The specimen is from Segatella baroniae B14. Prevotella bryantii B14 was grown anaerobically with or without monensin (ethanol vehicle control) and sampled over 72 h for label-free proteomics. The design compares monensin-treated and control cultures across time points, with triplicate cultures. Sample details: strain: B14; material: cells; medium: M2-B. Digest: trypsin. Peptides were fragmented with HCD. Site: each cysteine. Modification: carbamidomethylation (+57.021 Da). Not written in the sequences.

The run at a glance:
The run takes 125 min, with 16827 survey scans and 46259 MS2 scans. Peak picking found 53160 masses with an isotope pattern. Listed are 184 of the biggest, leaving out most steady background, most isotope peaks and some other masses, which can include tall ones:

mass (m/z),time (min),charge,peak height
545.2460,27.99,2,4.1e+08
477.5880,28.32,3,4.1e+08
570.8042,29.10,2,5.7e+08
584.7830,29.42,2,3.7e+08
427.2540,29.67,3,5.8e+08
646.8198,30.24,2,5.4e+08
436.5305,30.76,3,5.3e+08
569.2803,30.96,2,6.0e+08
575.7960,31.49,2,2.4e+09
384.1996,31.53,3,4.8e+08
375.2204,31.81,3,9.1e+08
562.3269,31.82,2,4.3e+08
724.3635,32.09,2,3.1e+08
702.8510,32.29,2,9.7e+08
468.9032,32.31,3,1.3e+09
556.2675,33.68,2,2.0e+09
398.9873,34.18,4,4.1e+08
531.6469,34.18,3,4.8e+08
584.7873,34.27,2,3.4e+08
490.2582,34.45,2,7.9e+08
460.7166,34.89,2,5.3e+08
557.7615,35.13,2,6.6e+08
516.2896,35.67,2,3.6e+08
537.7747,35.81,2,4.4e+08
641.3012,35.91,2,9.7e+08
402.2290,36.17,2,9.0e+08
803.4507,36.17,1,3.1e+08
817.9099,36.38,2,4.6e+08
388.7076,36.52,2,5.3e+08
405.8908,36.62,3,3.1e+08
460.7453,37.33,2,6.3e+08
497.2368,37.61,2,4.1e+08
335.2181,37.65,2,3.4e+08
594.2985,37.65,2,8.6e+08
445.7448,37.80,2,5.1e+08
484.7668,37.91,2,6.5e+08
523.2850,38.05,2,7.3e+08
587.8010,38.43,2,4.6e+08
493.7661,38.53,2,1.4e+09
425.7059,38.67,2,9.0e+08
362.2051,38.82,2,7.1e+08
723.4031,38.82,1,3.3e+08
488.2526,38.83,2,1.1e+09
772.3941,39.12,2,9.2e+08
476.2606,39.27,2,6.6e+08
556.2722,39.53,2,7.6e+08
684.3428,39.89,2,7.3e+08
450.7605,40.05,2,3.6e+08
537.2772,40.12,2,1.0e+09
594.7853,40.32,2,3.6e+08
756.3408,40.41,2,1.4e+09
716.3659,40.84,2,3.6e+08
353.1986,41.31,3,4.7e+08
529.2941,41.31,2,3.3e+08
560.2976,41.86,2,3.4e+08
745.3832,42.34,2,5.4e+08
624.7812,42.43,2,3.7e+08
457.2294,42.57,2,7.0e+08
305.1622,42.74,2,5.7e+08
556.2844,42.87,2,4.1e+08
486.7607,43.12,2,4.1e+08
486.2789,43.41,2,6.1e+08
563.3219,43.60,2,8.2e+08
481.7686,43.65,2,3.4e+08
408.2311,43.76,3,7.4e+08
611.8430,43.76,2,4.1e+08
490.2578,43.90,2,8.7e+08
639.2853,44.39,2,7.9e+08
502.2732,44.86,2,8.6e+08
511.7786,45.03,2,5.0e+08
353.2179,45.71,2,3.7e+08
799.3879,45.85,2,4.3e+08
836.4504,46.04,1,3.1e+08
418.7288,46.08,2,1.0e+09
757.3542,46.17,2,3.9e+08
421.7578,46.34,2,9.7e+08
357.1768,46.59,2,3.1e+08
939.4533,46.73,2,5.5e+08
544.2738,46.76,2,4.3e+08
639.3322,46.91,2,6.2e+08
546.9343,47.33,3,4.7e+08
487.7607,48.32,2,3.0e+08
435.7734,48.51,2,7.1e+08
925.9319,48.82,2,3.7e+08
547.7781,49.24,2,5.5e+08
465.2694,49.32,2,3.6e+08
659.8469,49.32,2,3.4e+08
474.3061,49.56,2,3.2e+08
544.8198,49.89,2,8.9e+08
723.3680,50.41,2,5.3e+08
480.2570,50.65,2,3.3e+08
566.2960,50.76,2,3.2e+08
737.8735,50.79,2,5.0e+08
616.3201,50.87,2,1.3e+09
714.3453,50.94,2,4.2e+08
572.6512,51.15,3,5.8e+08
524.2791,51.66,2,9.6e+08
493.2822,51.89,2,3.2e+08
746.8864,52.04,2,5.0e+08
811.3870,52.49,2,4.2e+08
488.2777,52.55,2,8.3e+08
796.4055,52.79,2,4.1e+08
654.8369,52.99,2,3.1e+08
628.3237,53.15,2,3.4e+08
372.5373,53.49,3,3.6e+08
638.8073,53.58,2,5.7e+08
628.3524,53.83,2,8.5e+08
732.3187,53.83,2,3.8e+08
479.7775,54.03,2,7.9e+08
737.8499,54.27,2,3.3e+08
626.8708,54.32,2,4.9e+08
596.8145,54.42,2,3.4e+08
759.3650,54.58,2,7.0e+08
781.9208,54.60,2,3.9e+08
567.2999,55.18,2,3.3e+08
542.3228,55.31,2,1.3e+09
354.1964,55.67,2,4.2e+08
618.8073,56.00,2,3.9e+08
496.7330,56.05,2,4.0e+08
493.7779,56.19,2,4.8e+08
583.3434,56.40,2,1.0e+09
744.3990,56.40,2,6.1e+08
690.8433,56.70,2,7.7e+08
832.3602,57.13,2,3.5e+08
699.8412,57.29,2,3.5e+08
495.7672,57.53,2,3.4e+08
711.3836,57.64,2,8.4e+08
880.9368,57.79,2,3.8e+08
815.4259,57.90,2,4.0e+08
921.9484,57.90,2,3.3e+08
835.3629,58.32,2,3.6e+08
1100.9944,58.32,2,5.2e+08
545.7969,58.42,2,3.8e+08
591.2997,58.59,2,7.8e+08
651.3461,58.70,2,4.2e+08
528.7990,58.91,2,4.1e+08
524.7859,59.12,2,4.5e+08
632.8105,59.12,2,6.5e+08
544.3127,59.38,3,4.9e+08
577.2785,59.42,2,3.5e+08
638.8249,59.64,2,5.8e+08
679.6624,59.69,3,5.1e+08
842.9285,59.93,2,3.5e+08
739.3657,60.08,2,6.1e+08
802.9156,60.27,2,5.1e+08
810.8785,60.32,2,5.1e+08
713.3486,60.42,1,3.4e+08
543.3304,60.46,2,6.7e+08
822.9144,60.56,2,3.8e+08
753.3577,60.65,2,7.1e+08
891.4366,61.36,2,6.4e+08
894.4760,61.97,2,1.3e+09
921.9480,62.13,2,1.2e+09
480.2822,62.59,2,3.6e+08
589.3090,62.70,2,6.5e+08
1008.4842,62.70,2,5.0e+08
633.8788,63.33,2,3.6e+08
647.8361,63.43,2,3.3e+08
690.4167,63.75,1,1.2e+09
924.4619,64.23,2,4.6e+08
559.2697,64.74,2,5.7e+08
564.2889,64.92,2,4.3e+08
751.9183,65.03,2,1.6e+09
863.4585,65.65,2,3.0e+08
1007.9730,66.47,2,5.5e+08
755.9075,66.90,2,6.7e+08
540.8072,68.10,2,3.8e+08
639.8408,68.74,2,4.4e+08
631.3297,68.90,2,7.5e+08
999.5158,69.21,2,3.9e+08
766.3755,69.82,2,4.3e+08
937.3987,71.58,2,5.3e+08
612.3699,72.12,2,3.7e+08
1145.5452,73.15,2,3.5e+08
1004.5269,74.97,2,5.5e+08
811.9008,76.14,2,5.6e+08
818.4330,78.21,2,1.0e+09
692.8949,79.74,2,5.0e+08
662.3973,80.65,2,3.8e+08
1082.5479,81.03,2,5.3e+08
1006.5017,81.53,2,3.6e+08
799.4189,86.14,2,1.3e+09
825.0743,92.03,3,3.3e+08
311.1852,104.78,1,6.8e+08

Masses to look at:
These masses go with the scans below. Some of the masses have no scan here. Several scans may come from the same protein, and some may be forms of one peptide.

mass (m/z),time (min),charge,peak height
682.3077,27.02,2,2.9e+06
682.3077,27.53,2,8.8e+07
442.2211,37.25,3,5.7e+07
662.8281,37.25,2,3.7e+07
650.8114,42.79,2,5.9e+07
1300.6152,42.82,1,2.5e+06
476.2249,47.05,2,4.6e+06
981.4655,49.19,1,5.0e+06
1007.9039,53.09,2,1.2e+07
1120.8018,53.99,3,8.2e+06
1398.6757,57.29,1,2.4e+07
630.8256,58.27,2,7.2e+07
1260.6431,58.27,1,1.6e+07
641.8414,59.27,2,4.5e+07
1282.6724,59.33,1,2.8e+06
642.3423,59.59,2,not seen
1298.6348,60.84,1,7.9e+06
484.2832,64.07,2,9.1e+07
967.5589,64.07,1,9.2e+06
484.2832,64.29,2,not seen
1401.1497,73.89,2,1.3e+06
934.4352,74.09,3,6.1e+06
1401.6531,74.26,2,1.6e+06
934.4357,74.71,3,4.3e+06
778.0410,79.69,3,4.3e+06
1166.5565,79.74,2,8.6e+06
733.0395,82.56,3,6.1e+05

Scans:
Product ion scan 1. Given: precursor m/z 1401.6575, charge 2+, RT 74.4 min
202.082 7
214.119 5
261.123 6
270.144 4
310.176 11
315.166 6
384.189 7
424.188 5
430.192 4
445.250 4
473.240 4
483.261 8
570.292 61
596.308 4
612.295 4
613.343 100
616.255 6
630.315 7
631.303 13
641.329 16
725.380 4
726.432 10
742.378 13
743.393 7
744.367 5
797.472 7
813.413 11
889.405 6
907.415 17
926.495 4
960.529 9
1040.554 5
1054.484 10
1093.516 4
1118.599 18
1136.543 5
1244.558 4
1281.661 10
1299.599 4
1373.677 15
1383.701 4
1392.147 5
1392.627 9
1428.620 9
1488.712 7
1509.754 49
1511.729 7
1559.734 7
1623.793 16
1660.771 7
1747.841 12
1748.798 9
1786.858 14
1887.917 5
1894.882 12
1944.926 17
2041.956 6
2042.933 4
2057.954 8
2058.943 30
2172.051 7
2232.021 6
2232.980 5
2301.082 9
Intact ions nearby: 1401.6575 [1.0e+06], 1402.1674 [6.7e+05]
Proposed sequence: SNIDADKYFSTADGFENLATAPYYK via the M+1 peak
Chance of being right: 0.99
Competing matches: nothing close
From: RagB/SusD domain protein (PBR_0731, D8DT52, Segatella baroniae)
Matched peaks: 570.292 y4, 2058.943 y18 13C, 907.415 b8, 641.329 y5, 1373.677 y12, 742.378 y6, 1894.882 y17, 1747.841 y16, 310.176 y2, 813.413 y7, 1054.484 b9, 2301.082 y20, 1392.627 prec-NH3^2, 1428.620 b13, 2057.954 y18, 1559.734 y14, 1660.771 y15, 202.082 b2, 1488.712 y13, 889.405 b8-H2O, 616.255 b6, 315.166 b3, 2232.021 b21, 261.123 int. PY, 424.188 int. PYY, 1392.147 prec-H2O^2, 1040.554 y9, 270.144 int. TAP, 430.192 b4, 1093.516 y19^2, 926.495 y8, 473.240 y3

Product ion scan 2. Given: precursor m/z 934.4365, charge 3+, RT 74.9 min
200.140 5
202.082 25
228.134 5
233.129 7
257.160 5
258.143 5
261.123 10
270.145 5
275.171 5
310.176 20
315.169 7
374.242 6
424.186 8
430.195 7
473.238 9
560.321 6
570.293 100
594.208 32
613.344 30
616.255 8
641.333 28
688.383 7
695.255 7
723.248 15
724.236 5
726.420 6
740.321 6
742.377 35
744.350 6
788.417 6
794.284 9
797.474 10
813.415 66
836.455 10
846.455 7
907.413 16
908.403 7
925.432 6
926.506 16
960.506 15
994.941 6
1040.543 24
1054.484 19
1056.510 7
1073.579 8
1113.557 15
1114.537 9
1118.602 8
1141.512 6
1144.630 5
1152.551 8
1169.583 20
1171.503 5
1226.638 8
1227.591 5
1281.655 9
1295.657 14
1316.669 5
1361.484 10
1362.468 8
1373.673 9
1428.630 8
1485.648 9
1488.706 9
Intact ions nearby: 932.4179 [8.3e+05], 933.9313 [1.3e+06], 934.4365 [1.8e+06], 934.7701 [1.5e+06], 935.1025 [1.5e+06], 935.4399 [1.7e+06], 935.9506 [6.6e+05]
Proposed sequence: SNIDADKYFSTADGFENLATAPYYK
Chance of being right: 0.99
Competing matches: nothing close
From: RagB/SusD domain protein (PBR_0731, D8DT52, Segatella baroniae)
Matched peaks: 570.293 y4, 813.415 y7, 742.377 y6, 641.333 y5, 202.082 b2, 1040.543 y9, 310.176 y2, 1169.583 y10, 1054.484 b9, 926.506 y8, 907.413 b8, 261.123 int. PY, 1485.648 b14, 473.238 y3, 1373.673 y12, 1488.706 y13, 424.186 int. PYY, 616.255 b6, 1428.630 b13, 1152.551 y10-NH3, 430.195 b4, 233.129 int. PY-CO, 315.169 b3, 1141.512 b10, 994.941 b18^2, 744.350 b7, 228.134 int. NI, 200.140 int. NI-CO, 1316.669 y11, 270.145 int. TAP

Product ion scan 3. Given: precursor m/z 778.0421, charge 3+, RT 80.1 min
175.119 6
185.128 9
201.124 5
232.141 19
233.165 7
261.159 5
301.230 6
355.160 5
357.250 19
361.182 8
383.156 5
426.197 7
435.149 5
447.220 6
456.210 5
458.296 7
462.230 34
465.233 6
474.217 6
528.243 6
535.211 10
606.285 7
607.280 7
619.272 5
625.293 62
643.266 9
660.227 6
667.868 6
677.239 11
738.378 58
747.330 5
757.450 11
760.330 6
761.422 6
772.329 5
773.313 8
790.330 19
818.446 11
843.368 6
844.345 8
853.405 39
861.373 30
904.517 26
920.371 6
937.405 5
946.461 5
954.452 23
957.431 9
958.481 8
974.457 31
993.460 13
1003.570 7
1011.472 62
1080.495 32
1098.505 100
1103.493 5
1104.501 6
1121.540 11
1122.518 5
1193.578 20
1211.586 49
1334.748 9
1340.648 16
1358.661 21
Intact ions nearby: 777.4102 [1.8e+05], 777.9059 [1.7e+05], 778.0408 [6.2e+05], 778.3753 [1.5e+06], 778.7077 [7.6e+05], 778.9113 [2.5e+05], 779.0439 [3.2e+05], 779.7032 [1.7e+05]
Proposed sequence: AIFDGDQNLFLSGTDLYTEGR
Chance of being right: 0.99
Competing matches: nothing close
From: RagB/SusD domain protein (PBR_0731, D8DT52, Segatella baroniae)
Matched peaks: 1098.505 y10, 1011.472 y9, 625.293 y5, 738.378 y6, 1211.586 y11, 853.405 y7, 462.230 y4, 1080.495 y10-H2O, 974.457 b9, 861.373 b8, 954.452 y8, 1358.661 y12, 1193.578 y11-H2O, 232.141 y2, 1340.648 y12-H2O, 993.460 y9-H2O, 185.128 b2, 957.431 b9-NH3, 361.182 y3, 844.345 b8-NH3, 607.280 y5-H2O, 233.165 int. IF-CO, 175.119 y1, 843.368 b8-H2O, 447.220 b4, 1104.501 b10-NH3, 435.149 int. FDGD, 619.272 b6, 261.159 int. IF, 201.124 int. LS, 1122.518 y20-NH3^2, 946.461 a9, 747.330 b7

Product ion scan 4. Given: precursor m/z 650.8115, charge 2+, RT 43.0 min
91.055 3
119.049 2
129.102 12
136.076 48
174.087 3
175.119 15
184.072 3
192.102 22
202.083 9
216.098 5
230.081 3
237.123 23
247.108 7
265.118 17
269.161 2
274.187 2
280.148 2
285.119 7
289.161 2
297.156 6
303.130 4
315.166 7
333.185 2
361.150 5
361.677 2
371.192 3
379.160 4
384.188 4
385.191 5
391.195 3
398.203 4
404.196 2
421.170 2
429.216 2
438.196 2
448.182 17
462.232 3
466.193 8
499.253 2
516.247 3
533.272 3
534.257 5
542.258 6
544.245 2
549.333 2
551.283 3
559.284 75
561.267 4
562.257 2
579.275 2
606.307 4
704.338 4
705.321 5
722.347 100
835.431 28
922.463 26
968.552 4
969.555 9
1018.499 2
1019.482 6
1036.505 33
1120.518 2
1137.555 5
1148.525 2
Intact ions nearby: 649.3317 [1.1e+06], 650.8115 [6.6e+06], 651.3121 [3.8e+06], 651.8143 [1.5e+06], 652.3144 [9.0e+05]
Proposed sequence: YTNSIYPASER
Chance of being right: 0.99
Competing matches: nothing close
From: RagB/SusD domain protein (PBR_0731, D8DT52, Segatella baroniae)
Matched peaks: 722.347 y6, 559.284 y5, 136.076 imm(Y), 1036.505 y9, 835.431 y7, 922.463 y8, 237.123 a2, 448.182 b4-H2O, 265.118 b2, 175.119 y1, 202.083 int. NS, 466.193 b4, 285.119 int. TNS-H2O, 315.166 int. NSI, 247.108 b2-H2O, 542.258 y5-NH3, 1019.482 y9-NH3, 297.156 int. NSI-H2O, 361.150 b3-H2O, 705.321 y6-NH3, 216.098 int. TN, 1137.555 y10, 379.160 b3, 561.267 b5-H2O, 303.130 int. TNS, 704.338 y6-H2O, 551.283 a5, 174.087 int. NS-CO, 462.232 y4, 391.195 y3, 184.072 int. NS-H2O, 438.196 a4, 1018.499 y9-H2O, 280.148 y5^2, 1120.518 y10-NH3, 579.275 b5, 361.677 y6^2

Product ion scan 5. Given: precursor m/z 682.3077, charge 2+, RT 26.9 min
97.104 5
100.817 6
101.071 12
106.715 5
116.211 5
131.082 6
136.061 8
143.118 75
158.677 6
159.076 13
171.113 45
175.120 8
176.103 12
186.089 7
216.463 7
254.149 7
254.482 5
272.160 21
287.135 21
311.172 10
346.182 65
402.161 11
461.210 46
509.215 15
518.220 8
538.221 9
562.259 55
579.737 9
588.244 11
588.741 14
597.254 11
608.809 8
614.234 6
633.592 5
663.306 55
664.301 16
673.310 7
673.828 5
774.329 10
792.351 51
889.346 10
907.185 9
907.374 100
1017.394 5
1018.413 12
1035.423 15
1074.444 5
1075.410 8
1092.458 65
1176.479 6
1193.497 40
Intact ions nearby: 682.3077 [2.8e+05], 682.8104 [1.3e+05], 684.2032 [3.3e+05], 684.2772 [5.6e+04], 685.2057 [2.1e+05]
Proposed sequence: GITGQDETTDGNR
Chance of being right: 0.99
Competing matches: nothing close
From: RagB/SusD domain protein (PBR_0731, D8DT52, Segatella baroniae)
Matched peaks: 907.374 y8, 143.118 a2, 1092.458 y10, 346.182 y3, 663.306 y6, 562.259 y5, 792.351 y7, 461.210 y4, 171.113 b2, 1193.497 y11, 287.135 int. TGQ, 272.160 b3, 509.215 y9-H2O^2, 1035.423 y9, 588.741 y11-NH3^2, 159.076 int. TG, 101.071 imm(Q), 588.244 y11-H2O^2, 402.161 int. TGQD, 597.254 y11^2, 774.329 y7-H2O, 311.172 b4-H2O, 538.221 y10-NH3^2, 175.120 y1, 518.220 y9^2, 254.149 b3-H2O, 673.310 prec-H2O^2, 186.089 int. GQ, 131.082 int. TG-CO, 1176.479 y11-NH3, 1074.444 y10-H2O

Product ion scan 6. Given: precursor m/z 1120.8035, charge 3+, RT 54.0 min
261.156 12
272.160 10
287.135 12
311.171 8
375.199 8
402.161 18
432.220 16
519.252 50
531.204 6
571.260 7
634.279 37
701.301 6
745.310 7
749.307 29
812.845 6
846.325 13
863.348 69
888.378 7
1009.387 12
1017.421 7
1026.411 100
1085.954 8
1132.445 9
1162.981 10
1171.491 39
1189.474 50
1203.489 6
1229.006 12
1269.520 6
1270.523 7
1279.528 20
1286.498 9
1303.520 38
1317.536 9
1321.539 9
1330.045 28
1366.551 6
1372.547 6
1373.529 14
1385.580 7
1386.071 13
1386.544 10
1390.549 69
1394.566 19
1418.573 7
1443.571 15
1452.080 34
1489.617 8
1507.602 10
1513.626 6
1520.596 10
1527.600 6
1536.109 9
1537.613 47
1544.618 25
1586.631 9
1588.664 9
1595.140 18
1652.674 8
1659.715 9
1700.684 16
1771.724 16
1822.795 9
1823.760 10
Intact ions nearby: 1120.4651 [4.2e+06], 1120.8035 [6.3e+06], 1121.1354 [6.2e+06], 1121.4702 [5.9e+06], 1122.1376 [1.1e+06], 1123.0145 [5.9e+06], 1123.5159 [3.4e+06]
Proposed sequence: GITGQDETTDGNRQDAYFSNYYNDDSGNGGK via the M+1 peak
Chance of being right: 0.99
Competing matches: nothing close
From: RagB/SusD domain protein (PBR_0731, D8DT52, Segatella baroniae)
Matched peaks: 1026.411 y10, 1390.549 y13, 863.348 y9, 519.252 y6, 1537.613 y14, 1171.491 y21^2, 1303.520 y12, 634.279 y7, 1452.080 y26^2, 749.307 y8, 1330.045 y24^2, 1544.618 y28^2, 1279.528 y23^2, 1394.566 y25^2, 1595.140 y29^2, 402.161 int. TGQD, 1771.724 y16, 432.220 y5, 1700.684 y15, 1443.571 y26-NH3^2, 1373.529 y13-NH3, 846.325 y9-NH3, 1386.071 y25-NH3^2, 287.135 int. TGQ, 261.156 y3, 1229.006 y22^2, 1009.387 y10-NH3, 272.160 b3, 1162.981 y21-NH3^2, 1520.596 y14-NH3, 1507.602 y27-NH3^2, 1536.109 y28-NH3^2, 1321.539 y24-NH3^2, 1659.715 b16, 1822.795 b17, 1588.664 b15, 1586.631 y29-NH3^2, 1286.498 y12-NH3, 375.199 y4, 311.171 b4-H2O, 1085.954 b20^2, 1385.580 y25-H2O^2, 1270.523 y23-H2O^2, 1372.547 y13-H2O, 701.301 b7

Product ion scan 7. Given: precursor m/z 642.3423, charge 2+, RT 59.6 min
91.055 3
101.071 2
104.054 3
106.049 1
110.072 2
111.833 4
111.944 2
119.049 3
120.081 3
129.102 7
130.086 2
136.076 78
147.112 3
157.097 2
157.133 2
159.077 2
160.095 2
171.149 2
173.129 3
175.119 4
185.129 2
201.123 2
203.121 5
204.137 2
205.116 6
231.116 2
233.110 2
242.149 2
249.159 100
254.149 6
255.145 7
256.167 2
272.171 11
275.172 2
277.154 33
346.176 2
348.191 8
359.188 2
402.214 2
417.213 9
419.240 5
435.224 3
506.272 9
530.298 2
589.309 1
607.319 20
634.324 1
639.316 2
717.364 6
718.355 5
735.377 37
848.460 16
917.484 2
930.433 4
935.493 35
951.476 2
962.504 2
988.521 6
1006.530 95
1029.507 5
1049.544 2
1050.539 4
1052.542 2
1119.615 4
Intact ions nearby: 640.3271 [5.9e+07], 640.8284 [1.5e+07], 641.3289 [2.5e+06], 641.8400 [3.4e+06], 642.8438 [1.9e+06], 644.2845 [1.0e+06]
Proposed sequence: YIASIQTSFPR via the M+1 peak
Chance of being right: 0.99
Competing matches: nothing close
From: RagB/SusD domain protein (PBR_0731, D8DT52, Segatella baroniae)
Matched peaks: 249.159 a2, 1006.530 y9, 136.076 imm(Y), 735.377 y6, 935.493 y8, 277.154 b2, 607.319 y5, 848.460 y7, 272.171 y2, 506.272 y4, 417.213 b4-H2O, 348.191 b3, 255.145 y2-NH3, 988.521 y9-H2O, 717.364 y6-H2O, 718.355 y6-NH3, 419.240 y3, 175.119 y1, 1119.615 y10, 435.224 b4, 173.129 int. SI-CO, 120.081 imm(F), 242.149 int. IQ, 402.214 y3-NH3, 185.129 int. IA, 101.071 imm(Q), 917.484 y8-H2O, 159.077 int. AS, 201.123 int. SI, 359.188 y6-H2O^2, 157.133 int. IA-CO, 530.298 b5-H2O, 589.309 y5-H2O

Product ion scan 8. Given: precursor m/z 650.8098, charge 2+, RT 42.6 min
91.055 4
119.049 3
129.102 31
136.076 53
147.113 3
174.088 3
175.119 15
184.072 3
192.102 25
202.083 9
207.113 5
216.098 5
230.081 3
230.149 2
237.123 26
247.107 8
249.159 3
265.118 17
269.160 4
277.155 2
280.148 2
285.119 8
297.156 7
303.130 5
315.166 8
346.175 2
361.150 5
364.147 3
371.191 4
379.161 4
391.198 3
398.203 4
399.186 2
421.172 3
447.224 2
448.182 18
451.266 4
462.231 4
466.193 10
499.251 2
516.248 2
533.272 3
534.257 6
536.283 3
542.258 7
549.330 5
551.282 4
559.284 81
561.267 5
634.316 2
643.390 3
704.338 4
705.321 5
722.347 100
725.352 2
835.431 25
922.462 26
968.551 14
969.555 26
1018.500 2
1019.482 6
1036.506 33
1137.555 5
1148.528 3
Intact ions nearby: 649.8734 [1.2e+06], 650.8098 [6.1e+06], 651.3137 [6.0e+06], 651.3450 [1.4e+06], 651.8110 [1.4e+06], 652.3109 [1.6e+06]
Same precursor as scan 4 and at about the same time. Shared peaks include that scan's y4, y5, y5^2, y6, y7, y8, y9 and y10.
Proposed sequence: YTNSIYPASER
Chance of being right: 0.99
Competing matches: nothing close
From: RagB/SusD domain protein (PBR_0731, D8DT52, Segatella baroniae)
Matched peaks: 722.347 y6, 559.284 y5, 136.076 imm(Y), 1036.506 y9, 922.462 y8, 237.123 a2, 835.431 y7, 448.182 b4-H2O, 265.118 b2, 175.119 y1, 466.193 b4, 202.083 int. NS, 247.107 b2-H2O, 285.119 int. TNS-H2O, 315.166 int. NSI, 542.258 y5-NH3, 297.156 int. NSI-H2O, 1019.482 y9-NH3, 1137.555 y10, 705.321 y6-NH3, 216.098 int. TN, 361.150 b3-H2O, 561.267 b5-H2O, 303.130 int. TNS, 379.161 b3, 462.231 y4, 704.338 y6-H2O, 174.088 int. NS-CO, 391.198 y3, 249.159 int. IY-CO, 184.072 int. NS-H2O, 277.155 int. IY, 280.148 y5^2, 1018.500 y9-H2O

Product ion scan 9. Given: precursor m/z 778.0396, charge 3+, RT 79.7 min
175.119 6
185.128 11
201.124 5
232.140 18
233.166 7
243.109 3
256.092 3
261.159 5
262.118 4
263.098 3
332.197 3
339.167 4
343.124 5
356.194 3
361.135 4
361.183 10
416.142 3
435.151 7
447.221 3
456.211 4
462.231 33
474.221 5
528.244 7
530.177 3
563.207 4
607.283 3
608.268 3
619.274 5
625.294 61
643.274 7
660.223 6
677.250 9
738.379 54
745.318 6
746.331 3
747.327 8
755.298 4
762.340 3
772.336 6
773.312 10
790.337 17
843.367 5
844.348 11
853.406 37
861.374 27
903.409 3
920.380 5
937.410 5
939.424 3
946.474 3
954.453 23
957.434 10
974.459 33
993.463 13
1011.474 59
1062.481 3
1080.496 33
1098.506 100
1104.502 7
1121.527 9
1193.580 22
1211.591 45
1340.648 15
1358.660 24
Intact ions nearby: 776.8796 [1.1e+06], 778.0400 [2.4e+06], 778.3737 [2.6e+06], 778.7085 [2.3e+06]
Same precursor as scan 3 and at about the same time. Recurring here: that scan's y5, y6, y7, y8, y9, y10, y11 and y12.
Proposed sequence: AIFDGDQNLFLSGTDLYTEGR
Chance of being right: 0.99
Competing matches: nothing close
From: RagB/SusD domain protein (PBR_0731, D8DT52, Segatella baroniae)
Matched peaks: 1098.506 y10, 625.294 y5, 1011.474 y9, 738.379 y6, 1211.591 y11, 853.406 y7, 974.459 b9, 1080.496 y10-H2O, 462.231 y4, 861.374 b8, 1358.660 y12, 954.453 y8, 1193.580 y11-H2O, 232.140 y2, 1340.648 y12-H2O, 993.463 y9-H2O, 844.348 b8-NH3, 185.128 b2, 361.183 y3, 957.434 b9-NH3, 1121.527 b10, 747.327 b7, 435.151 int. FDGD, 233.166 int. IF-CO, 1104.502 b10-NH3, 175.119 y1, 619.274 b6, 201.124 int. LS, 843.367 b8-H2O, 261.159 int. IF, 361.135 int. SGTD, 607.283 y5-H2O, 608.268 y5-NH3, 416.142 int. DGDQ, 356.194 int. QNL, 243.109 int. QN, 447.221 b4, 332.197 b3

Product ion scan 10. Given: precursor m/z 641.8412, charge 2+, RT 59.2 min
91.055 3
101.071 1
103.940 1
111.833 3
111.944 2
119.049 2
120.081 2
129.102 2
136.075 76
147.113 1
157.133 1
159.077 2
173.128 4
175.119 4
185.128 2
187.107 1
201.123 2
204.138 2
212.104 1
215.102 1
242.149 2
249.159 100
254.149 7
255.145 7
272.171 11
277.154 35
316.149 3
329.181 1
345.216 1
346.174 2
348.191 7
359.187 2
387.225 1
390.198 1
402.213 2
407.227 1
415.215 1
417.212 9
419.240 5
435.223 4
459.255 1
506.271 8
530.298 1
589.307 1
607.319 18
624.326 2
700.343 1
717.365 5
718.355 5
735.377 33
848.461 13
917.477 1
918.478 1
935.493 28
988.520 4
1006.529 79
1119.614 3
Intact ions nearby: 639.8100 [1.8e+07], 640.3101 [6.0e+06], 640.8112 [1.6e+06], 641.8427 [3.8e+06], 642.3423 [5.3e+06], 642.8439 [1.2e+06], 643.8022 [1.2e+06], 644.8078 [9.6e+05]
Proposed sequence: YIASIQTSFPR
Chance of being right: 0.99
Competing matches: nothing close
From: RagB/SusD domain protein (PBR_0731, D8DT52, Segatella baroniae)
Matched peaks: 249.159 a2, 1006.529 y9, 136.075 imm(Y), 277.154 b2, 735.377 y6, 935.493 y8, 607.319 y5, 848.461 y7, 272.171 y2, 417.212 b4-H2O, 506.271 y4, 348.191 b3, 255.145 y2-NH3, 419.240 y3, 718.355 y6-NH3, 717.365 y6-H2O, 988.520 y9-H2O, 175.119 y1, 173.128 int. SI-CO, 435.223 b4, 1119.614 y10, 201.123 int. SI, 185.128 int. IA, 242.149 int. IQ, 120.081 imm(F), 159.077 int. AS, 402.213 y3-NH3, 359.187 y6-H2O^2, 157.133 int. IA-CO, 329.181 int. SIQ, 101.071 imm(Q), 589.307 y5-H2O, 407.227 a4, 917.477 y8-H2O, 530.298 b5-H2O

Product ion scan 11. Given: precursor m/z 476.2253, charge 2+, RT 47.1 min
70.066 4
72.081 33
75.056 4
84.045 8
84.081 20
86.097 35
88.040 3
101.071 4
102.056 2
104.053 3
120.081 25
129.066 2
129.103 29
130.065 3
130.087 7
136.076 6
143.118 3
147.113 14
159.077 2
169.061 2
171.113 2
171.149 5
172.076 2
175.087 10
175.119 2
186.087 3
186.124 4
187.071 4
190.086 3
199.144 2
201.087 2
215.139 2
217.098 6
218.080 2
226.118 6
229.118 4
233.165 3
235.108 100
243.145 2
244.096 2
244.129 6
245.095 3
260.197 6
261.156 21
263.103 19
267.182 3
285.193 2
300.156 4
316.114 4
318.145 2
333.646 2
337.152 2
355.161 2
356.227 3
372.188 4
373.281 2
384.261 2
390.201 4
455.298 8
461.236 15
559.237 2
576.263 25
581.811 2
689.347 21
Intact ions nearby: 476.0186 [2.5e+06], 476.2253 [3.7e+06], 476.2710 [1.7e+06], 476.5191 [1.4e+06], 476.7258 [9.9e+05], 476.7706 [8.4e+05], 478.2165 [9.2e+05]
Proposed sequence: DFLDAENK
Chance of being right: 0.99
Competing matches: nothing close
From: RagB/SusD domain protein (PBR_0731, D8DT52, Segatella baroniae)
Matched peaks: 235.108 a2, 86.097 imm(L/I), 129.103 y1-H2O, 120.081 imm(F), 576.263 y5, 261.156 y2, 689.347 y6, 84.081 imm(K-NH3), 263.103 b2, 461.236 y4, 147.113 y1, 84.045 imm(E-H2O), 130.087 y1-NH3, 244.129 y2-NH3, 229.118 int. LD, 390.201 y3, 372.188 y3-H2O, 316.114 int. DAE, 187.071 int. DA, 300.156 int. LDA, 88.040 a1, 245.095 b2-H2O, 159.077 int. DA-CO, 201.087 int. AE, 559.237 y5-NH3, 243.145 y2-H2O, 102.056 imm(E)
Likely also present: GKVVAVGQGTKDEQMILK (4+, m/z 476.02): 186.124 b2, 260.197 y2, 285.193 b3, 373.281 y3, 384.261 b4, 455.298 b5

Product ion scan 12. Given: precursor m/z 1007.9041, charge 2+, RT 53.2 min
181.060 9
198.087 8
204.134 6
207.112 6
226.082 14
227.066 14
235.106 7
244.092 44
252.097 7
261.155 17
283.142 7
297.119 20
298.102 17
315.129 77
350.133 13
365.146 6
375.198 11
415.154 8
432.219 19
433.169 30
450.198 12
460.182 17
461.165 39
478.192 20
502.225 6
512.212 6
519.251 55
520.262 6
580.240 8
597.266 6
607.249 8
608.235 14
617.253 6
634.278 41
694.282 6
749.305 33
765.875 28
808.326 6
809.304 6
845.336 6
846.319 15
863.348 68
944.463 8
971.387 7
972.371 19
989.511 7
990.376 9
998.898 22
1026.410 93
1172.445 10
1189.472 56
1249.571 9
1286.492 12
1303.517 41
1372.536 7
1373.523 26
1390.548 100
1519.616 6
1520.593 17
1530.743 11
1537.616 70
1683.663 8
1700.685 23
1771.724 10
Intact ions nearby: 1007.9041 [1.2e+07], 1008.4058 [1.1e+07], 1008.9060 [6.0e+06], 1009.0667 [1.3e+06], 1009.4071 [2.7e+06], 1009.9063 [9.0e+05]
Proposed sequence: QDAYFSNYYNDDSGNGGK
Chance of being right: 0.99
Competing matches: nothing close
From: RagB/SusD domain protein (PBR_0731, D8DT52, Segatella baroniae)
Matched peaks: 1390.548 y13, 1026.410 y10, 315.129 b3, 1537.616 y14, 863.348 y9, 1189.472 y11, 519.251 y6, 244.092 b2, 1303.517 y12, 634.278 y7, 461.165 b4-NH3, 749.305 y8, 1373.523 y13-NH3, 1700.685 y15, 998.898 prec-H2O^2, 297.119 b3-H2O, 478.192 b4, 432.219 y5, 972.371 b8-NH3, 298.102 b3-NH3, 460.182 b4-H2O, 1520.593 y14-NH3, 261.155 y3, 846.319 y9-NH3, 226.082 b2-H2O, 608.235 b5-NH3, 227.066 b2-NH3, 350.133 int. DAY, 1286.492 y12-NH3, 450.198 a4, 375.198 y4, 1771.724 y16, 1172.445 y11-NH3, 607.249 b5-H2O, 1683.663 y15-NH3, 235.106 int. AY, 1372.536 y13-H2O, 971.387 b8-H2O, 502.225 y6-NH3, 617.253 y7-NH3, 207.112 int. AY-CO, 845.336 y9-H2O, 512.212 int. YFSN, 1519.616 y14-H2O, 365.146 int. SNY, 204.134 y2, 808.326 b7-H2O, 809.304 b7-NH3, 694.282 b6-H2O

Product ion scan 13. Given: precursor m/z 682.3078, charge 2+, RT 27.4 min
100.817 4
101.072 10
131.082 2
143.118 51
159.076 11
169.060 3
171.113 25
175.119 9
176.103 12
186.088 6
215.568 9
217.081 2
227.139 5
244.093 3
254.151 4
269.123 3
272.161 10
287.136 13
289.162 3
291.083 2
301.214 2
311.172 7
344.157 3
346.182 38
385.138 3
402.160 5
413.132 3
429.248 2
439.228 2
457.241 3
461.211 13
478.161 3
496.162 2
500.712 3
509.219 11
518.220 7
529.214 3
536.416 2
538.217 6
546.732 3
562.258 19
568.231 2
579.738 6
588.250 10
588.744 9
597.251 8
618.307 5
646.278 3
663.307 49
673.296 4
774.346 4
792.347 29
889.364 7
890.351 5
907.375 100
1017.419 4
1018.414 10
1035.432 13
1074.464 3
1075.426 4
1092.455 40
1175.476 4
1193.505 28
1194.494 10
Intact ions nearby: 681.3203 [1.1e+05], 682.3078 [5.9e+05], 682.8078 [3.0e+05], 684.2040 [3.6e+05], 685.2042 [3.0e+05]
The same precursor as scan 5 and at about the same time. The peaks in common include scan 5's y6, y7, y8, y9, y9^2, y10, y11 and y11^2.
Proposed sequence: GITGQDETTDGNR
Chance of being right: 0.99
Competing matches: nothing close
From: RagB/SusD domain protein (PBR_0731, D8DT52, Segatella baroniae)
Matched peaks: 907.375 y8, 143.118 a2, 663.307 y6, 1092.455 y10, 346.182 y3, 792.347 y7, 1193.505 y11, 171.113 b2, 562.258 y5, 1035.432 y9, 287.136 int. TGQ, 461.211 y4, 509.219 y9-H2O^2, 159.076 int. TG, 101.072 imm(Q), 588.250 y11-H2O^2, 272.161 b3, 588.744 y11-NH3^2, 175.119 y1, 597.251 y11^2, 311.172 b4-H2O, 889.364 y8-H2O, 518.220 y9^2, 538.217 y10-NH3^2, 186.088 int. GQ, 402.160 int. TGQD, 890.351 y8-NH3, 1075.426 y10-NH3, 774.346 y7-H2O, 1017.419 y9-H2O, 254.151 b3-H2O, 673.296 prec-H2O^2, 244.093 int. QD, 546.732 y10^2, 646.278 y6-NH3, 289.162 y2, 269.123 int. TGQ-H2O, 457.241 b5, 131.082 int. TG-CO, 439.228 b5-H2O, 429.248 a5, 217.081 int. TD

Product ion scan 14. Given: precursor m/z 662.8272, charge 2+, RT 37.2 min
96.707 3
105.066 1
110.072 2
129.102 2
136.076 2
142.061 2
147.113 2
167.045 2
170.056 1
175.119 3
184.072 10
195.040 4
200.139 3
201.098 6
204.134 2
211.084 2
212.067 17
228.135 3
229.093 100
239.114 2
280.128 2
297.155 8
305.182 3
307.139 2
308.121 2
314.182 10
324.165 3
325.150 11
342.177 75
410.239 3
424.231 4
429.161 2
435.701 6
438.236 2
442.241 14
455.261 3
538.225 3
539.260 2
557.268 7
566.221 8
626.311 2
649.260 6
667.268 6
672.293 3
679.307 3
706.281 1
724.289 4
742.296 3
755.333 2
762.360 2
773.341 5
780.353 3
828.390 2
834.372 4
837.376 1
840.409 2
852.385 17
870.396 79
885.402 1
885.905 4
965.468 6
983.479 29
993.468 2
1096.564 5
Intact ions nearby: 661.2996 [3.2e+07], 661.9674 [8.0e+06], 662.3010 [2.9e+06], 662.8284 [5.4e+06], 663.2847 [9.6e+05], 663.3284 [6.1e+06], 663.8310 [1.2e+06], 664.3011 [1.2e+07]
Proposed sequence: NNILPTDDHTGK
Chance of being right: 0.99
Competing matches: nothing close
From: RagB/SusD domain protein (PBR_0731, D8DT52, Segatella baroniae)
Matched peaks: 229.093 b2, 870.396 y8, 342.177 b3, 983.479 y9, 852.385 y8-H2O, 212.067 b2-NH3, 442.241 y4, 325.150 b3-NH3, 314.182 a3, 566.221 int. PTDDH, 557.268 y5, 435.701 y8^2, 667.268 int. PTDDHT, 201.098 a2, 965.468 y9-H2O, 1096.564 y10, 773.341 y7, 424.231 y4-H2O, 672.293 y6, 228.135 int. NI, 305.182 y3, 455.261 b4, 324.165 b3-H2O, 200.139 int. NI-CO, 129.102 y1-H2O, 539.260 y5-H2O, 429.161 int. PTDD, 110.072 imm(H), 755.333 y7-H2O, 239.114 int. HT, 438.236 b4-NH3, 147.113 y1, 211.084 b2-H2O, 204.134 y2

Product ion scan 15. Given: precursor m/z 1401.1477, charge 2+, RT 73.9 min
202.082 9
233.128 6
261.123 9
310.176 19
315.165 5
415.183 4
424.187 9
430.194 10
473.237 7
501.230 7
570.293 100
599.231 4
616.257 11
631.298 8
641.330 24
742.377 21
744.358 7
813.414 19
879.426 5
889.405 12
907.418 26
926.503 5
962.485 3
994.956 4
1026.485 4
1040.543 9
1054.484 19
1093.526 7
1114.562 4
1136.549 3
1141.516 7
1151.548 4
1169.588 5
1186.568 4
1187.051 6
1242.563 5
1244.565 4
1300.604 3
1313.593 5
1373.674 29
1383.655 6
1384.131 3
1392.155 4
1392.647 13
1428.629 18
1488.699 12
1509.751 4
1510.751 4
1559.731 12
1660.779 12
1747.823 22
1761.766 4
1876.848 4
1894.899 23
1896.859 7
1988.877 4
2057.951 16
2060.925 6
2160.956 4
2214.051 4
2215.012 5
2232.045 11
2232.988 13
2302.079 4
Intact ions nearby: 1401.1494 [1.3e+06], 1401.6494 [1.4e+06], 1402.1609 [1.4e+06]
The same neutral mass as scan 2, in a different charge state. Shared peaks include scan 2's y5, y6, y7, y8, y9, y10, y12 and y13.
Proposed sequence: SNIDADKYFSTADGFENLATAPYYK
Chance of being right: 0.99
Competing matches: nothing close
From: RagB/SusD domain protein (PBR_0731, D8DT52, Segatella baroniae)
Matched peaks: 570.293 y4, 1373.674 y12, 907.418 b8, 641.330 y5, 1894.899 y17, 1747.823 y16, 742.377 y6, 813.414 y7, 310.176 y2, 1054.484 b9, 1428.629 b13, 2057.951 y18, 1392.647 prec-NH3^2, 1488.699 y13, 1660.779 y15, 889.405 b8-H2O, 1559.731 y14, 616.257 b6, 430.194 b4, 202.082 b2, 1040.543 y9, 261.123 int. PY, 424.187 int. PYY, 744.358 b7, 501.230 b5, 1093.526 y19^2, 473.237 y3, 1141.516 b10, 233.128 int. PY-CO, 1169.588 y10, 879.426 a8, 315.165 b3, 926.503 y8, 1313.593 b12, 1242.563 b11, 1392.155 prec-H2O^2, 1186.568 y21^2, 415.183 int. IDAD, 1761.766 b16, 1988.877 b18, 994.956 b18^2, 2160.956 b20, 599.231 b6-NH3, 1026.485 a9, 1300.604 y23^2

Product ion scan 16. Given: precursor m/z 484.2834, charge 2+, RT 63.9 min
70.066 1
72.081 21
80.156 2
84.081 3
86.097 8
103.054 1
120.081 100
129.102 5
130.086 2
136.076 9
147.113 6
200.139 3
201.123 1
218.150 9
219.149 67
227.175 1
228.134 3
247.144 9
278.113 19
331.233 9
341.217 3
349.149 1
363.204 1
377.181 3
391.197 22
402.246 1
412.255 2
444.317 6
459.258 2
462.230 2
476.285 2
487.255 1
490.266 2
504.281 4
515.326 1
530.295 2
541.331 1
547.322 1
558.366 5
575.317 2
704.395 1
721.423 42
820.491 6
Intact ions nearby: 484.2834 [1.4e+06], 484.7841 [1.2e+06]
Proposed sequence: FVYNLLAK
Chance of being right: 0.99
Competing matches: nothing close
From: RagB/SusD domain protein (PBR_0731, D8DT52, Segatella baroniae)
Matched peaks: 120.081 imm(F), 219.149 a2, 721.423 y6, 391.197 int. YNL, 72.081 imm(V), 278.113 int. YN, 247.144 b2, 136.076 imm(Y), 218.150 y2, 331.233 y3, 86.097 imm(L/I), 147.113 y1, 820.491 y7, 444.317 y4, 558.366 y5, 129.102 y1-H2O, 504.281 int. YNLL, 341.217 int. NLL, 84.081 imm(K-NH3), 228.134 int. NL, 377.181 int. VYN, 200.139 y2-H2O, 130.086 y1-NH3, 412.255 int. NLLA, 490.266 int. VYNL, 541.331 y5-NH3, 201.123 y2-NH3, 227.175 int. LL, 704.395 y6-NH3

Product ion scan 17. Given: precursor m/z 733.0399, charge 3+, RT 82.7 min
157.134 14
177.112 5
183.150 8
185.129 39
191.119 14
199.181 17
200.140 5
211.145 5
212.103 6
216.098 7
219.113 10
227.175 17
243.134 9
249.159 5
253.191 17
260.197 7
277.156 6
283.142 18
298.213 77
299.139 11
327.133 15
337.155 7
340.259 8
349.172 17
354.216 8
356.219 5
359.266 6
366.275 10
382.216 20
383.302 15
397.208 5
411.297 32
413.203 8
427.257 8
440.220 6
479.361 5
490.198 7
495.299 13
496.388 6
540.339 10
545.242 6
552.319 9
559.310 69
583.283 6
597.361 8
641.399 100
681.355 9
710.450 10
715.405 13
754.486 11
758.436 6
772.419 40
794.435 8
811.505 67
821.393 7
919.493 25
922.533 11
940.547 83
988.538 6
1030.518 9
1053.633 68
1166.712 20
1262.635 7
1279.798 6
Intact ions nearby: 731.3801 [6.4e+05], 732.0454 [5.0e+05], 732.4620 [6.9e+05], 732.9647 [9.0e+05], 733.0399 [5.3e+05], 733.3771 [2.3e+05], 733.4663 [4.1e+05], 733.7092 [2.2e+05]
Proposed sequence: AFYYYLLSQQFGGVPISDK via the M+1 peak
Chance of being right: 0.99
Competing matches: nothing close
From: RagB/SusD domain protein (PBR_0731, D8DT52, Segatella baroniae)
Matched peaks: 559.310 y5, 772.419 y8, 919.493 y9, 349.172 y3, 191.119 a2, 715.405 y7, 219.113 b2, 1030.518 y10-NH3, 1262.635 y12, 821.393 b6, 545.242 b4

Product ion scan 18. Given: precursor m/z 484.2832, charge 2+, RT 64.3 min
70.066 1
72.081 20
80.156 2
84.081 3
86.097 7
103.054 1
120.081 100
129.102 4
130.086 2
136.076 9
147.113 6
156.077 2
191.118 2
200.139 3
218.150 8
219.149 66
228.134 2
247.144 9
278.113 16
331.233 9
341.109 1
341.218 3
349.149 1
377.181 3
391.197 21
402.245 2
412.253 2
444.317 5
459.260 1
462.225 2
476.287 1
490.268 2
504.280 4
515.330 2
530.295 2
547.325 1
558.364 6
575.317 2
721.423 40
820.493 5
The same precursor as scan 16 and at about the same time. The peaks in common include scan 16's b2, y1, y2, y3, y4, y5, y6 and y7.
Proposed sequence: FVYNLLAK
Chance of being right: 0.99
Competing matches: nothing close
From: RagB/SusD domain protein (PBR_0731, D8DT52, Segatella baroniae)
Matched peaks: 120.081 imm(F), 219.149 a2, 721.423 y6, 391.197 int. YNL, 72.081 imm(V), 278.113 int. YN, 247.144 b2, 136.076 imm(Y), 331.233 y3, 218.150 y2, 86.097 imm(L/I), 558.364 y5, 147.113 y1, 444.317 y4, 820.493 y7, 129.102 y1-H2O, 504.280 int. YNLL, 341.218 int. NLL, 84.081 imm(K-NH3), 200.139 y2-H2O, 377.181 int. VYN, 228.134 int. NL, 130.086 y1-NH3, 412.253 int. NLLA, 490.268 int. VYNL

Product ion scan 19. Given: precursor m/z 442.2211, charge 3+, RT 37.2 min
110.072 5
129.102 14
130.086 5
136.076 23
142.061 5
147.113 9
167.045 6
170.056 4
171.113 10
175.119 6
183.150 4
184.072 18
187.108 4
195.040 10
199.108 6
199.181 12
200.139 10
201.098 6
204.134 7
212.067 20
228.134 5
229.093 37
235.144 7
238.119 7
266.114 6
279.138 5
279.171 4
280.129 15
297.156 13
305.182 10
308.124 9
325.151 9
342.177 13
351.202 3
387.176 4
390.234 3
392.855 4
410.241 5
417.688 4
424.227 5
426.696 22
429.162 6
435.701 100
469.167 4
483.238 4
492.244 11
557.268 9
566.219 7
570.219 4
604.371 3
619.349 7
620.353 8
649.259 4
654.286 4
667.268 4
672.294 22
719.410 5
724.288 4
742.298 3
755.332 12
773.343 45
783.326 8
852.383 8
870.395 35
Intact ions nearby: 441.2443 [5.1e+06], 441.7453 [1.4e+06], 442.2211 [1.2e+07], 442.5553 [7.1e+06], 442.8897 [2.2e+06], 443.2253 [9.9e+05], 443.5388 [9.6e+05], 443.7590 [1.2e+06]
Same neutral mass as scan 14, at another charge and at about the same time. Recurring here: that scan's y1, y2, y3, y5, y6, y7, y8 and y8^2.
Proposed sequence: NNILPTDDHTGK
Chance of being right: 0.99
Competing matches: nothing close
From: RagB/SusD domain protein (PBR_0731, D8DT52, Segatella baroniae)
Matched peaks: 435.701 y8^2, 773.343 y7, 229.093 b2, 870.395 y8, 426.696 y8-H2O^2, 672.294 y6, 212.067 b2-NH3, 129.102 y1-H2O, 342.177 b3, 755.332 y7-H2O, 492.244 y9^2, 305.182 y3, 171.113 int. PT-CO, 200.139 int. NI-CO, 325.151 b3-NH3, 557.268 y5, 147.113 y1, 852.383 y8-H2O, 204.134 y2, 566.219 int. PTDDH, 429.162 int. PTDD, 199.108 int. PT, 201.098 a2, 228.134 int. NI, 130.086 y1-NH3, 279.138 y5^2, 110.072 imm(H), 424.227 y4-H2O, 654.286 y6-H2O, 469.167 int. TDDH, 187.108 y2-NH3, 387.176 y7^2, 483.238 y9-H2O^2, 667.268 int. PTDDHT

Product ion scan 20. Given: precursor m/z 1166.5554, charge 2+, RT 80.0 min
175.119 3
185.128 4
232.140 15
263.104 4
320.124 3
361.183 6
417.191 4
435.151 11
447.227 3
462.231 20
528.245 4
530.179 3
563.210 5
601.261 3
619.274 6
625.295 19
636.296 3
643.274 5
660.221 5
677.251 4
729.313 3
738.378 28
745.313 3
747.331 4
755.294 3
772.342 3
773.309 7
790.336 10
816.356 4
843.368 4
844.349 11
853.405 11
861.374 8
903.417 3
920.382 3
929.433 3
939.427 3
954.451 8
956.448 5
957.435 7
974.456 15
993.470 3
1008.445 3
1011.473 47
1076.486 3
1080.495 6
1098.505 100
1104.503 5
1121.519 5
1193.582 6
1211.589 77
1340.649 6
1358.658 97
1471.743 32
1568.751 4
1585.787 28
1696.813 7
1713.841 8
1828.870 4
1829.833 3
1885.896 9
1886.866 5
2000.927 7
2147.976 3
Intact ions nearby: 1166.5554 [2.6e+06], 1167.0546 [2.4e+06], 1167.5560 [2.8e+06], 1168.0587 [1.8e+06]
Same neutral mass as scan 9, at another charge and at about the same time. The peaks in common include that scan's y5, y6, y7, y8, y9, y10, y11 and y12.
Proposed sequence: AIFDGDQNLFLSGTDLYTEGR
Chance of being right: 0.99
Competing matches: nothing close
From: RagB/SusD domain protein (PBR_0731, D8DT52, Segatella baroniae)
Matched peaks: 1098.505 y10, 1358.658 y12, 1211.589 y11, 1011.473 y9, 1471.743 y13, 738.378 y6, 1585.787 y14, 462.231 y4, 625.295 y5, 974.456 b9, 232.140 y2, 853.405 y7, 844.349 b8-NH3, 435.151 int. FDGD, 1885.896 y17, 861.374 b8, 954.451 y8, 1713.841 y15, 957.435 b9-NH3, 1696.813 y15-NH3, 2000.927 y18, 1193.582 y11-H2O, 361.183 y3, 1340.649 y12-H2O, 1080.495 y10-H2O, 619.274 b6, 956.448 b9-H2O, 1121.519 b10, 1104.503 b10-NH3, 1828.870 y16, 263.104 int. FD, 185.128 b2, 747.331 b7, 1568.751 y14-NH3, 843.368 b8-H2O, 729.313 b7-H2O, 447.227 b4, 601.261 b6-H2O, 2147.976 y19, 175.119 y1, 320.124 int. FDG, 993.470 y9-H2O

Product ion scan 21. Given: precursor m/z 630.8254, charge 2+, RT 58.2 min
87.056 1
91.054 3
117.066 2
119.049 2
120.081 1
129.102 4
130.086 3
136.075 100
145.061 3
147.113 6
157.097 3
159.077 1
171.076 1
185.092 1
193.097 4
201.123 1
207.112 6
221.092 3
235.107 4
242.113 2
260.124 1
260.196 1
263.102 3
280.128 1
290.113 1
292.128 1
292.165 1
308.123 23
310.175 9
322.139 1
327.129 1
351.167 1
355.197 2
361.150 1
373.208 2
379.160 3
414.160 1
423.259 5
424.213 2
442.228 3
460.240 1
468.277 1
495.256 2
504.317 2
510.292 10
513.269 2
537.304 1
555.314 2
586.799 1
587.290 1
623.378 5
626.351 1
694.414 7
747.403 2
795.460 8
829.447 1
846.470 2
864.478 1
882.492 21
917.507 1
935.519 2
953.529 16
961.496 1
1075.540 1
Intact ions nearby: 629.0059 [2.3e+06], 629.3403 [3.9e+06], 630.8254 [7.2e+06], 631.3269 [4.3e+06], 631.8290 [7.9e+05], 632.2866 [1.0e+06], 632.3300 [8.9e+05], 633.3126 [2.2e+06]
Proposed sequence: SGYASTALSLYK
Chance of being right: 0.99
Competing matches: nothing close
From: RagB/SusD domain protein (PBR_0731, D8DT52, Segatella baroniae)
Matched peaks: 136.075 imm(Y), 308.123 b3, 882.492 y8, 953.529 y9, 510.292 y4, 310.175 y2, 795.460 y7, 694.414 y6, 207.112 int. YA-CO, 147.113 y1, 623.378 y5, 423.259 y3, 235.107 int. YA, 129.102 y1-H2O, 193.097 int. GY-CO, 379.160 b4, 130.086 y1-NH3, 145.061 b2, 221.092 int. GY, 242.113 int. AST-H2O, 935.519 y9-H2O, 117.066 a2, 373.208 int. STAL, 864.478 y8-H2O, 201.123 int. LS, 290.113 b3-H2O, 260.124 int. AST, 351.167 a4, 292.165 y2-H2O, 361.150 b4-H2O, 292.128 int. GYA, 322.139 int. YAS, 159.077 int. AS, 280.128 a3

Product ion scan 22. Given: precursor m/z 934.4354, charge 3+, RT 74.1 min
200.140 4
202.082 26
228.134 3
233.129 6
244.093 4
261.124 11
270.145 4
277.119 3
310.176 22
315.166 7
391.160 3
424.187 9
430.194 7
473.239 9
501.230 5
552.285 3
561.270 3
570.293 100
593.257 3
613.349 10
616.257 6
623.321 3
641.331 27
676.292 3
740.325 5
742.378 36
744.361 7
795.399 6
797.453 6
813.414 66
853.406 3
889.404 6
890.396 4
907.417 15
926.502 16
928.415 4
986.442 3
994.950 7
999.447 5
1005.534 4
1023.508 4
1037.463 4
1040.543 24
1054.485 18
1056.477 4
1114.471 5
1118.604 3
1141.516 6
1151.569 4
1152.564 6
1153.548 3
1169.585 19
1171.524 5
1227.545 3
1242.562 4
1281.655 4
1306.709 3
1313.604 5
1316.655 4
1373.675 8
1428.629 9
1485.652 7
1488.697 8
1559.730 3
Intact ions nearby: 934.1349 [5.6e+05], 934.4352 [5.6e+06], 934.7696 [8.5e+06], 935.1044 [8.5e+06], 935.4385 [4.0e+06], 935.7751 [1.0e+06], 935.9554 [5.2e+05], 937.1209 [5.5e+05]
Same precursor as scan 2. The peaks in common include that scan's y6, y7, y8, y9, y10, y11, y12 and y13.
Proposed sequence: SNIDADKYFSTADGFENLATAPYYK
Chance of being right: 0.99
Competing matches: nothing close
From: RagB/SusD domain protein (PBR_0731, D8DT52, Segatella baroniae)
Matched peaks: 570.293 y4, 813.414 y7, 742.378 y6, 641.331 y5, 202.082 b2, 1040.543 y9, 310.176 y2, 1169.585 y10, 1054.485 b9, 926.502 y8, 907.417 b8, 261.124 int. PY, 424.187 int. PYY, 473.239 y3, 1428.629 b13, 1488.697 y13, 1373.675 y12, 315.166 b3, 1485.652 b14, 430.194 b4, 994.950 b18^2, 616.257 b6, 233.129 int. PY-CO, 795.399 y7-H2O, 1141.516 b10, 889.404 b8-H2O, 1152.564 y10-NH3, 501.230 b5, 1313.604 b12, 1023.508 y9-NH3, 270.145 int. TAP, 1316.655 y11, 244.093 int. EN, 1151.569 y10-H2O, 1242.562 b11, 200.140 int. NI-CO, 890.396 b8-NH3, 1037.463 b9-NH3, 391.160 int. FEN, 228.134 int. NI, 277.119 int. FE, 552.285 y4-H2O, 986.442 b18-NH3^2, 1559.730 y14

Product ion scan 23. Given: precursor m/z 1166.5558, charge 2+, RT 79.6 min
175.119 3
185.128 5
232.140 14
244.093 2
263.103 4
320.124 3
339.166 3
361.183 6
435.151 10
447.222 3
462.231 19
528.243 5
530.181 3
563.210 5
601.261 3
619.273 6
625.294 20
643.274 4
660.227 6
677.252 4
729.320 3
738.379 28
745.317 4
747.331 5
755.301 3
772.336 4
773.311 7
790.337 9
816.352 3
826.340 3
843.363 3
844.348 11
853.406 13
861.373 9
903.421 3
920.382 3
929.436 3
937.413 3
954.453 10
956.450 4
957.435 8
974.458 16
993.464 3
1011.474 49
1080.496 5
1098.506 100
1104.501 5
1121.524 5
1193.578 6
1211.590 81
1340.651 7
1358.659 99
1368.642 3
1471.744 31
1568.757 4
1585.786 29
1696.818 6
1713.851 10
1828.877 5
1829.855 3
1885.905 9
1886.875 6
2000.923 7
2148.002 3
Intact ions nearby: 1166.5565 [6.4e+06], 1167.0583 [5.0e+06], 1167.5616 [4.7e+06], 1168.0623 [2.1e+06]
The same neutral mass as scan 9, in a different charge state and at about the same time. The peaks in common include scan 9's y5, y6, y7, y8, y9, y10, y11 and y12.
Proposed sequence: AIFDGDQNLFLSGTDLYTEGR
Chance of being right: 0.99
Competing matches: nothing close
From: RagB/SusD domain protein (PBR_0731, D8DT52, Segatella baroniae)
Matched peaks: 1098.506 y10, 1358.659 y12, 1211.590 y11, 1011.474 y9, 1471.744 y13, 1585.786 y14, 738.379 y6, 625.294 y5, 462.231 y4, 974.458 b9, 232.140 y2, 853.406 y7, 844.348 b8-NH3, 435.151 int. FDGD, 954.453 y8, 1713.851 y15, 1885.905 y17, 861.373 b8, 957.435 b9-NH3, 2000.923 y18, 1340.651 y12-H2O, 1696.818 y15-NH3, 1193.578 y11-H2O, 361.183 y3, 619.273 b6, 1080.496 y10-H2O, 1828.877 y16, 185.128 b2, 1121.524 b10, 1104.501 b10-NH3, 747.331 b7, 956.450 b9-H2O, 263.103 int. FD, 1568.757 y14-NH3, 993.464 y9-H2O, 843.363 b8-H2O, 601.261 b6-H2O, 729.320 b7-H2O, 2148.002 y19, 175.119 y1, 320.124 int. FDG, 447.222 b4, 244.093 int. DQ

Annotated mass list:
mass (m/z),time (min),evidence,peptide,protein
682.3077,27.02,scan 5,GITGQDETTDGNR,RagB/SusD domain protein (D8DT52)
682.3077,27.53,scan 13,GITGQDETTDGNR,RagB/SusD domain protein (D8DT52)
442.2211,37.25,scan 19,NNILPTDDHTGK,RagB/SusD domain protein (D8DT52)
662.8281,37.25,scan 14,NNILPTDDHTGK,RagB/SusD domain protein (D8DT52)
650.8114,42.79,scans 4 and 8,YTNSIYPASER,RagB/SusD domain protein (D8DT52)
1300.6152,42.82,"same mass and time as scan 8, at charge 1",YTNSIYPASER,RagB/SusD domain protein (D8DT52)
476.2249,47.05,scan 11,DFLDAENK,RagB/SusD domain protein (D8DT52)
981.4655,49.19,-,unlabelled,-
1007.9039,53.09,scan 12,QDAYFSNYYNDDSGNGGK,RagB/SusD domain protein (D8DT52)
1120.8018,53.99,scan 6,GITGQDETTDGNRQDAYFSNYYNDDSGNGGK via the M+1 peak,RagB/SusD domain protein (D8DT52)
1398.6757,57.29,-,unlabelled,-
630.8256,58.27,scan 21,SGYASTALSLYK,RagB/SusD domain protein (D8DT52)
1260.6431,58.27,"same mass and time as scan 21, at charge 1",SGYASTALSLYK,RagB/SusD domain protein (D8DT52)
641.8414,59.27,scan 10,YIASIQTSFPR,RagB/SusD domain protein (D8DT52)
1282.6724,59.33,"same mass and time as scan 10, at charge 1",YIASIQTSFPR,RagB/SusD domain protein (D8DT52)
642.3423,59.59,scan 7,YIASIQTSFPR via the M+1 peak,RagB/SusD domain protein (D8DT52)
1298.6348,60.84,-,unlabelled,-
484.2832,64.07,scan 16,FVYNLLAK,RagB/SusD domain protein (D8DT52)
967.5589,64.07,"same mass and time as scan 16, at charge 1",FVYNLLAK,RagB/SusD domain protein (D8DT52)
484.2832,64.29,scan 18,FVYNLLAK,RagB/SusD domain protein (D8DT52)
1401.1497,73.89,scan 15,SNIDADKYFSTADGFENLATAPYYK,RagB/SusD domain protein (D8DT52)
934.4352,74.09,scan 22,SNIDADKYFSTADGFENLATAPYYK,RagB/SusD domain protein (D8DT52)
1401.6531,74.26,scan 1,SNIDADKYFSTADGFENLATAPYYK via the M+1 peak,RagB/SusD domain protein (D8DT52)
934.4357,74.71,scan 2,SNIDADKYFSTADGFENLATAPYYK,RagB/SusD domain protein (D8DT52)
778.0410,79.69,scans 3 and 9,AIFDGDQNLFLSGTDLYTEGR,RagB/SusD domain protein (D8DT52)
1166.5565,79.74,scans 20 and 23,AIFDGDQNLFLSGTDLYTEGR,RagB/SusD domain protein (D8DT52)
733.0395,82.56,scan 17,AFYYYLLSQQFGGVPISDK via the M+1 peak,RagB/SusD domain protein (D8DT52)

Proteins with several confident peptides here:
- Scans 1, 2, 3, 4, 5, 6, 7, 8, 9, 10, 11, 12, 13, 14, 15, 16, 17, 18, 19, 20, 21, 22 and 23: 12 peptides of RagB/SusD domain protein (PBR_0731, D8DT52, Segatella baroniae). These scans cover residues 24-56, 59-91, 140-169, 189-200, 205-212, 283-313 and 318-328 of its 615 residues.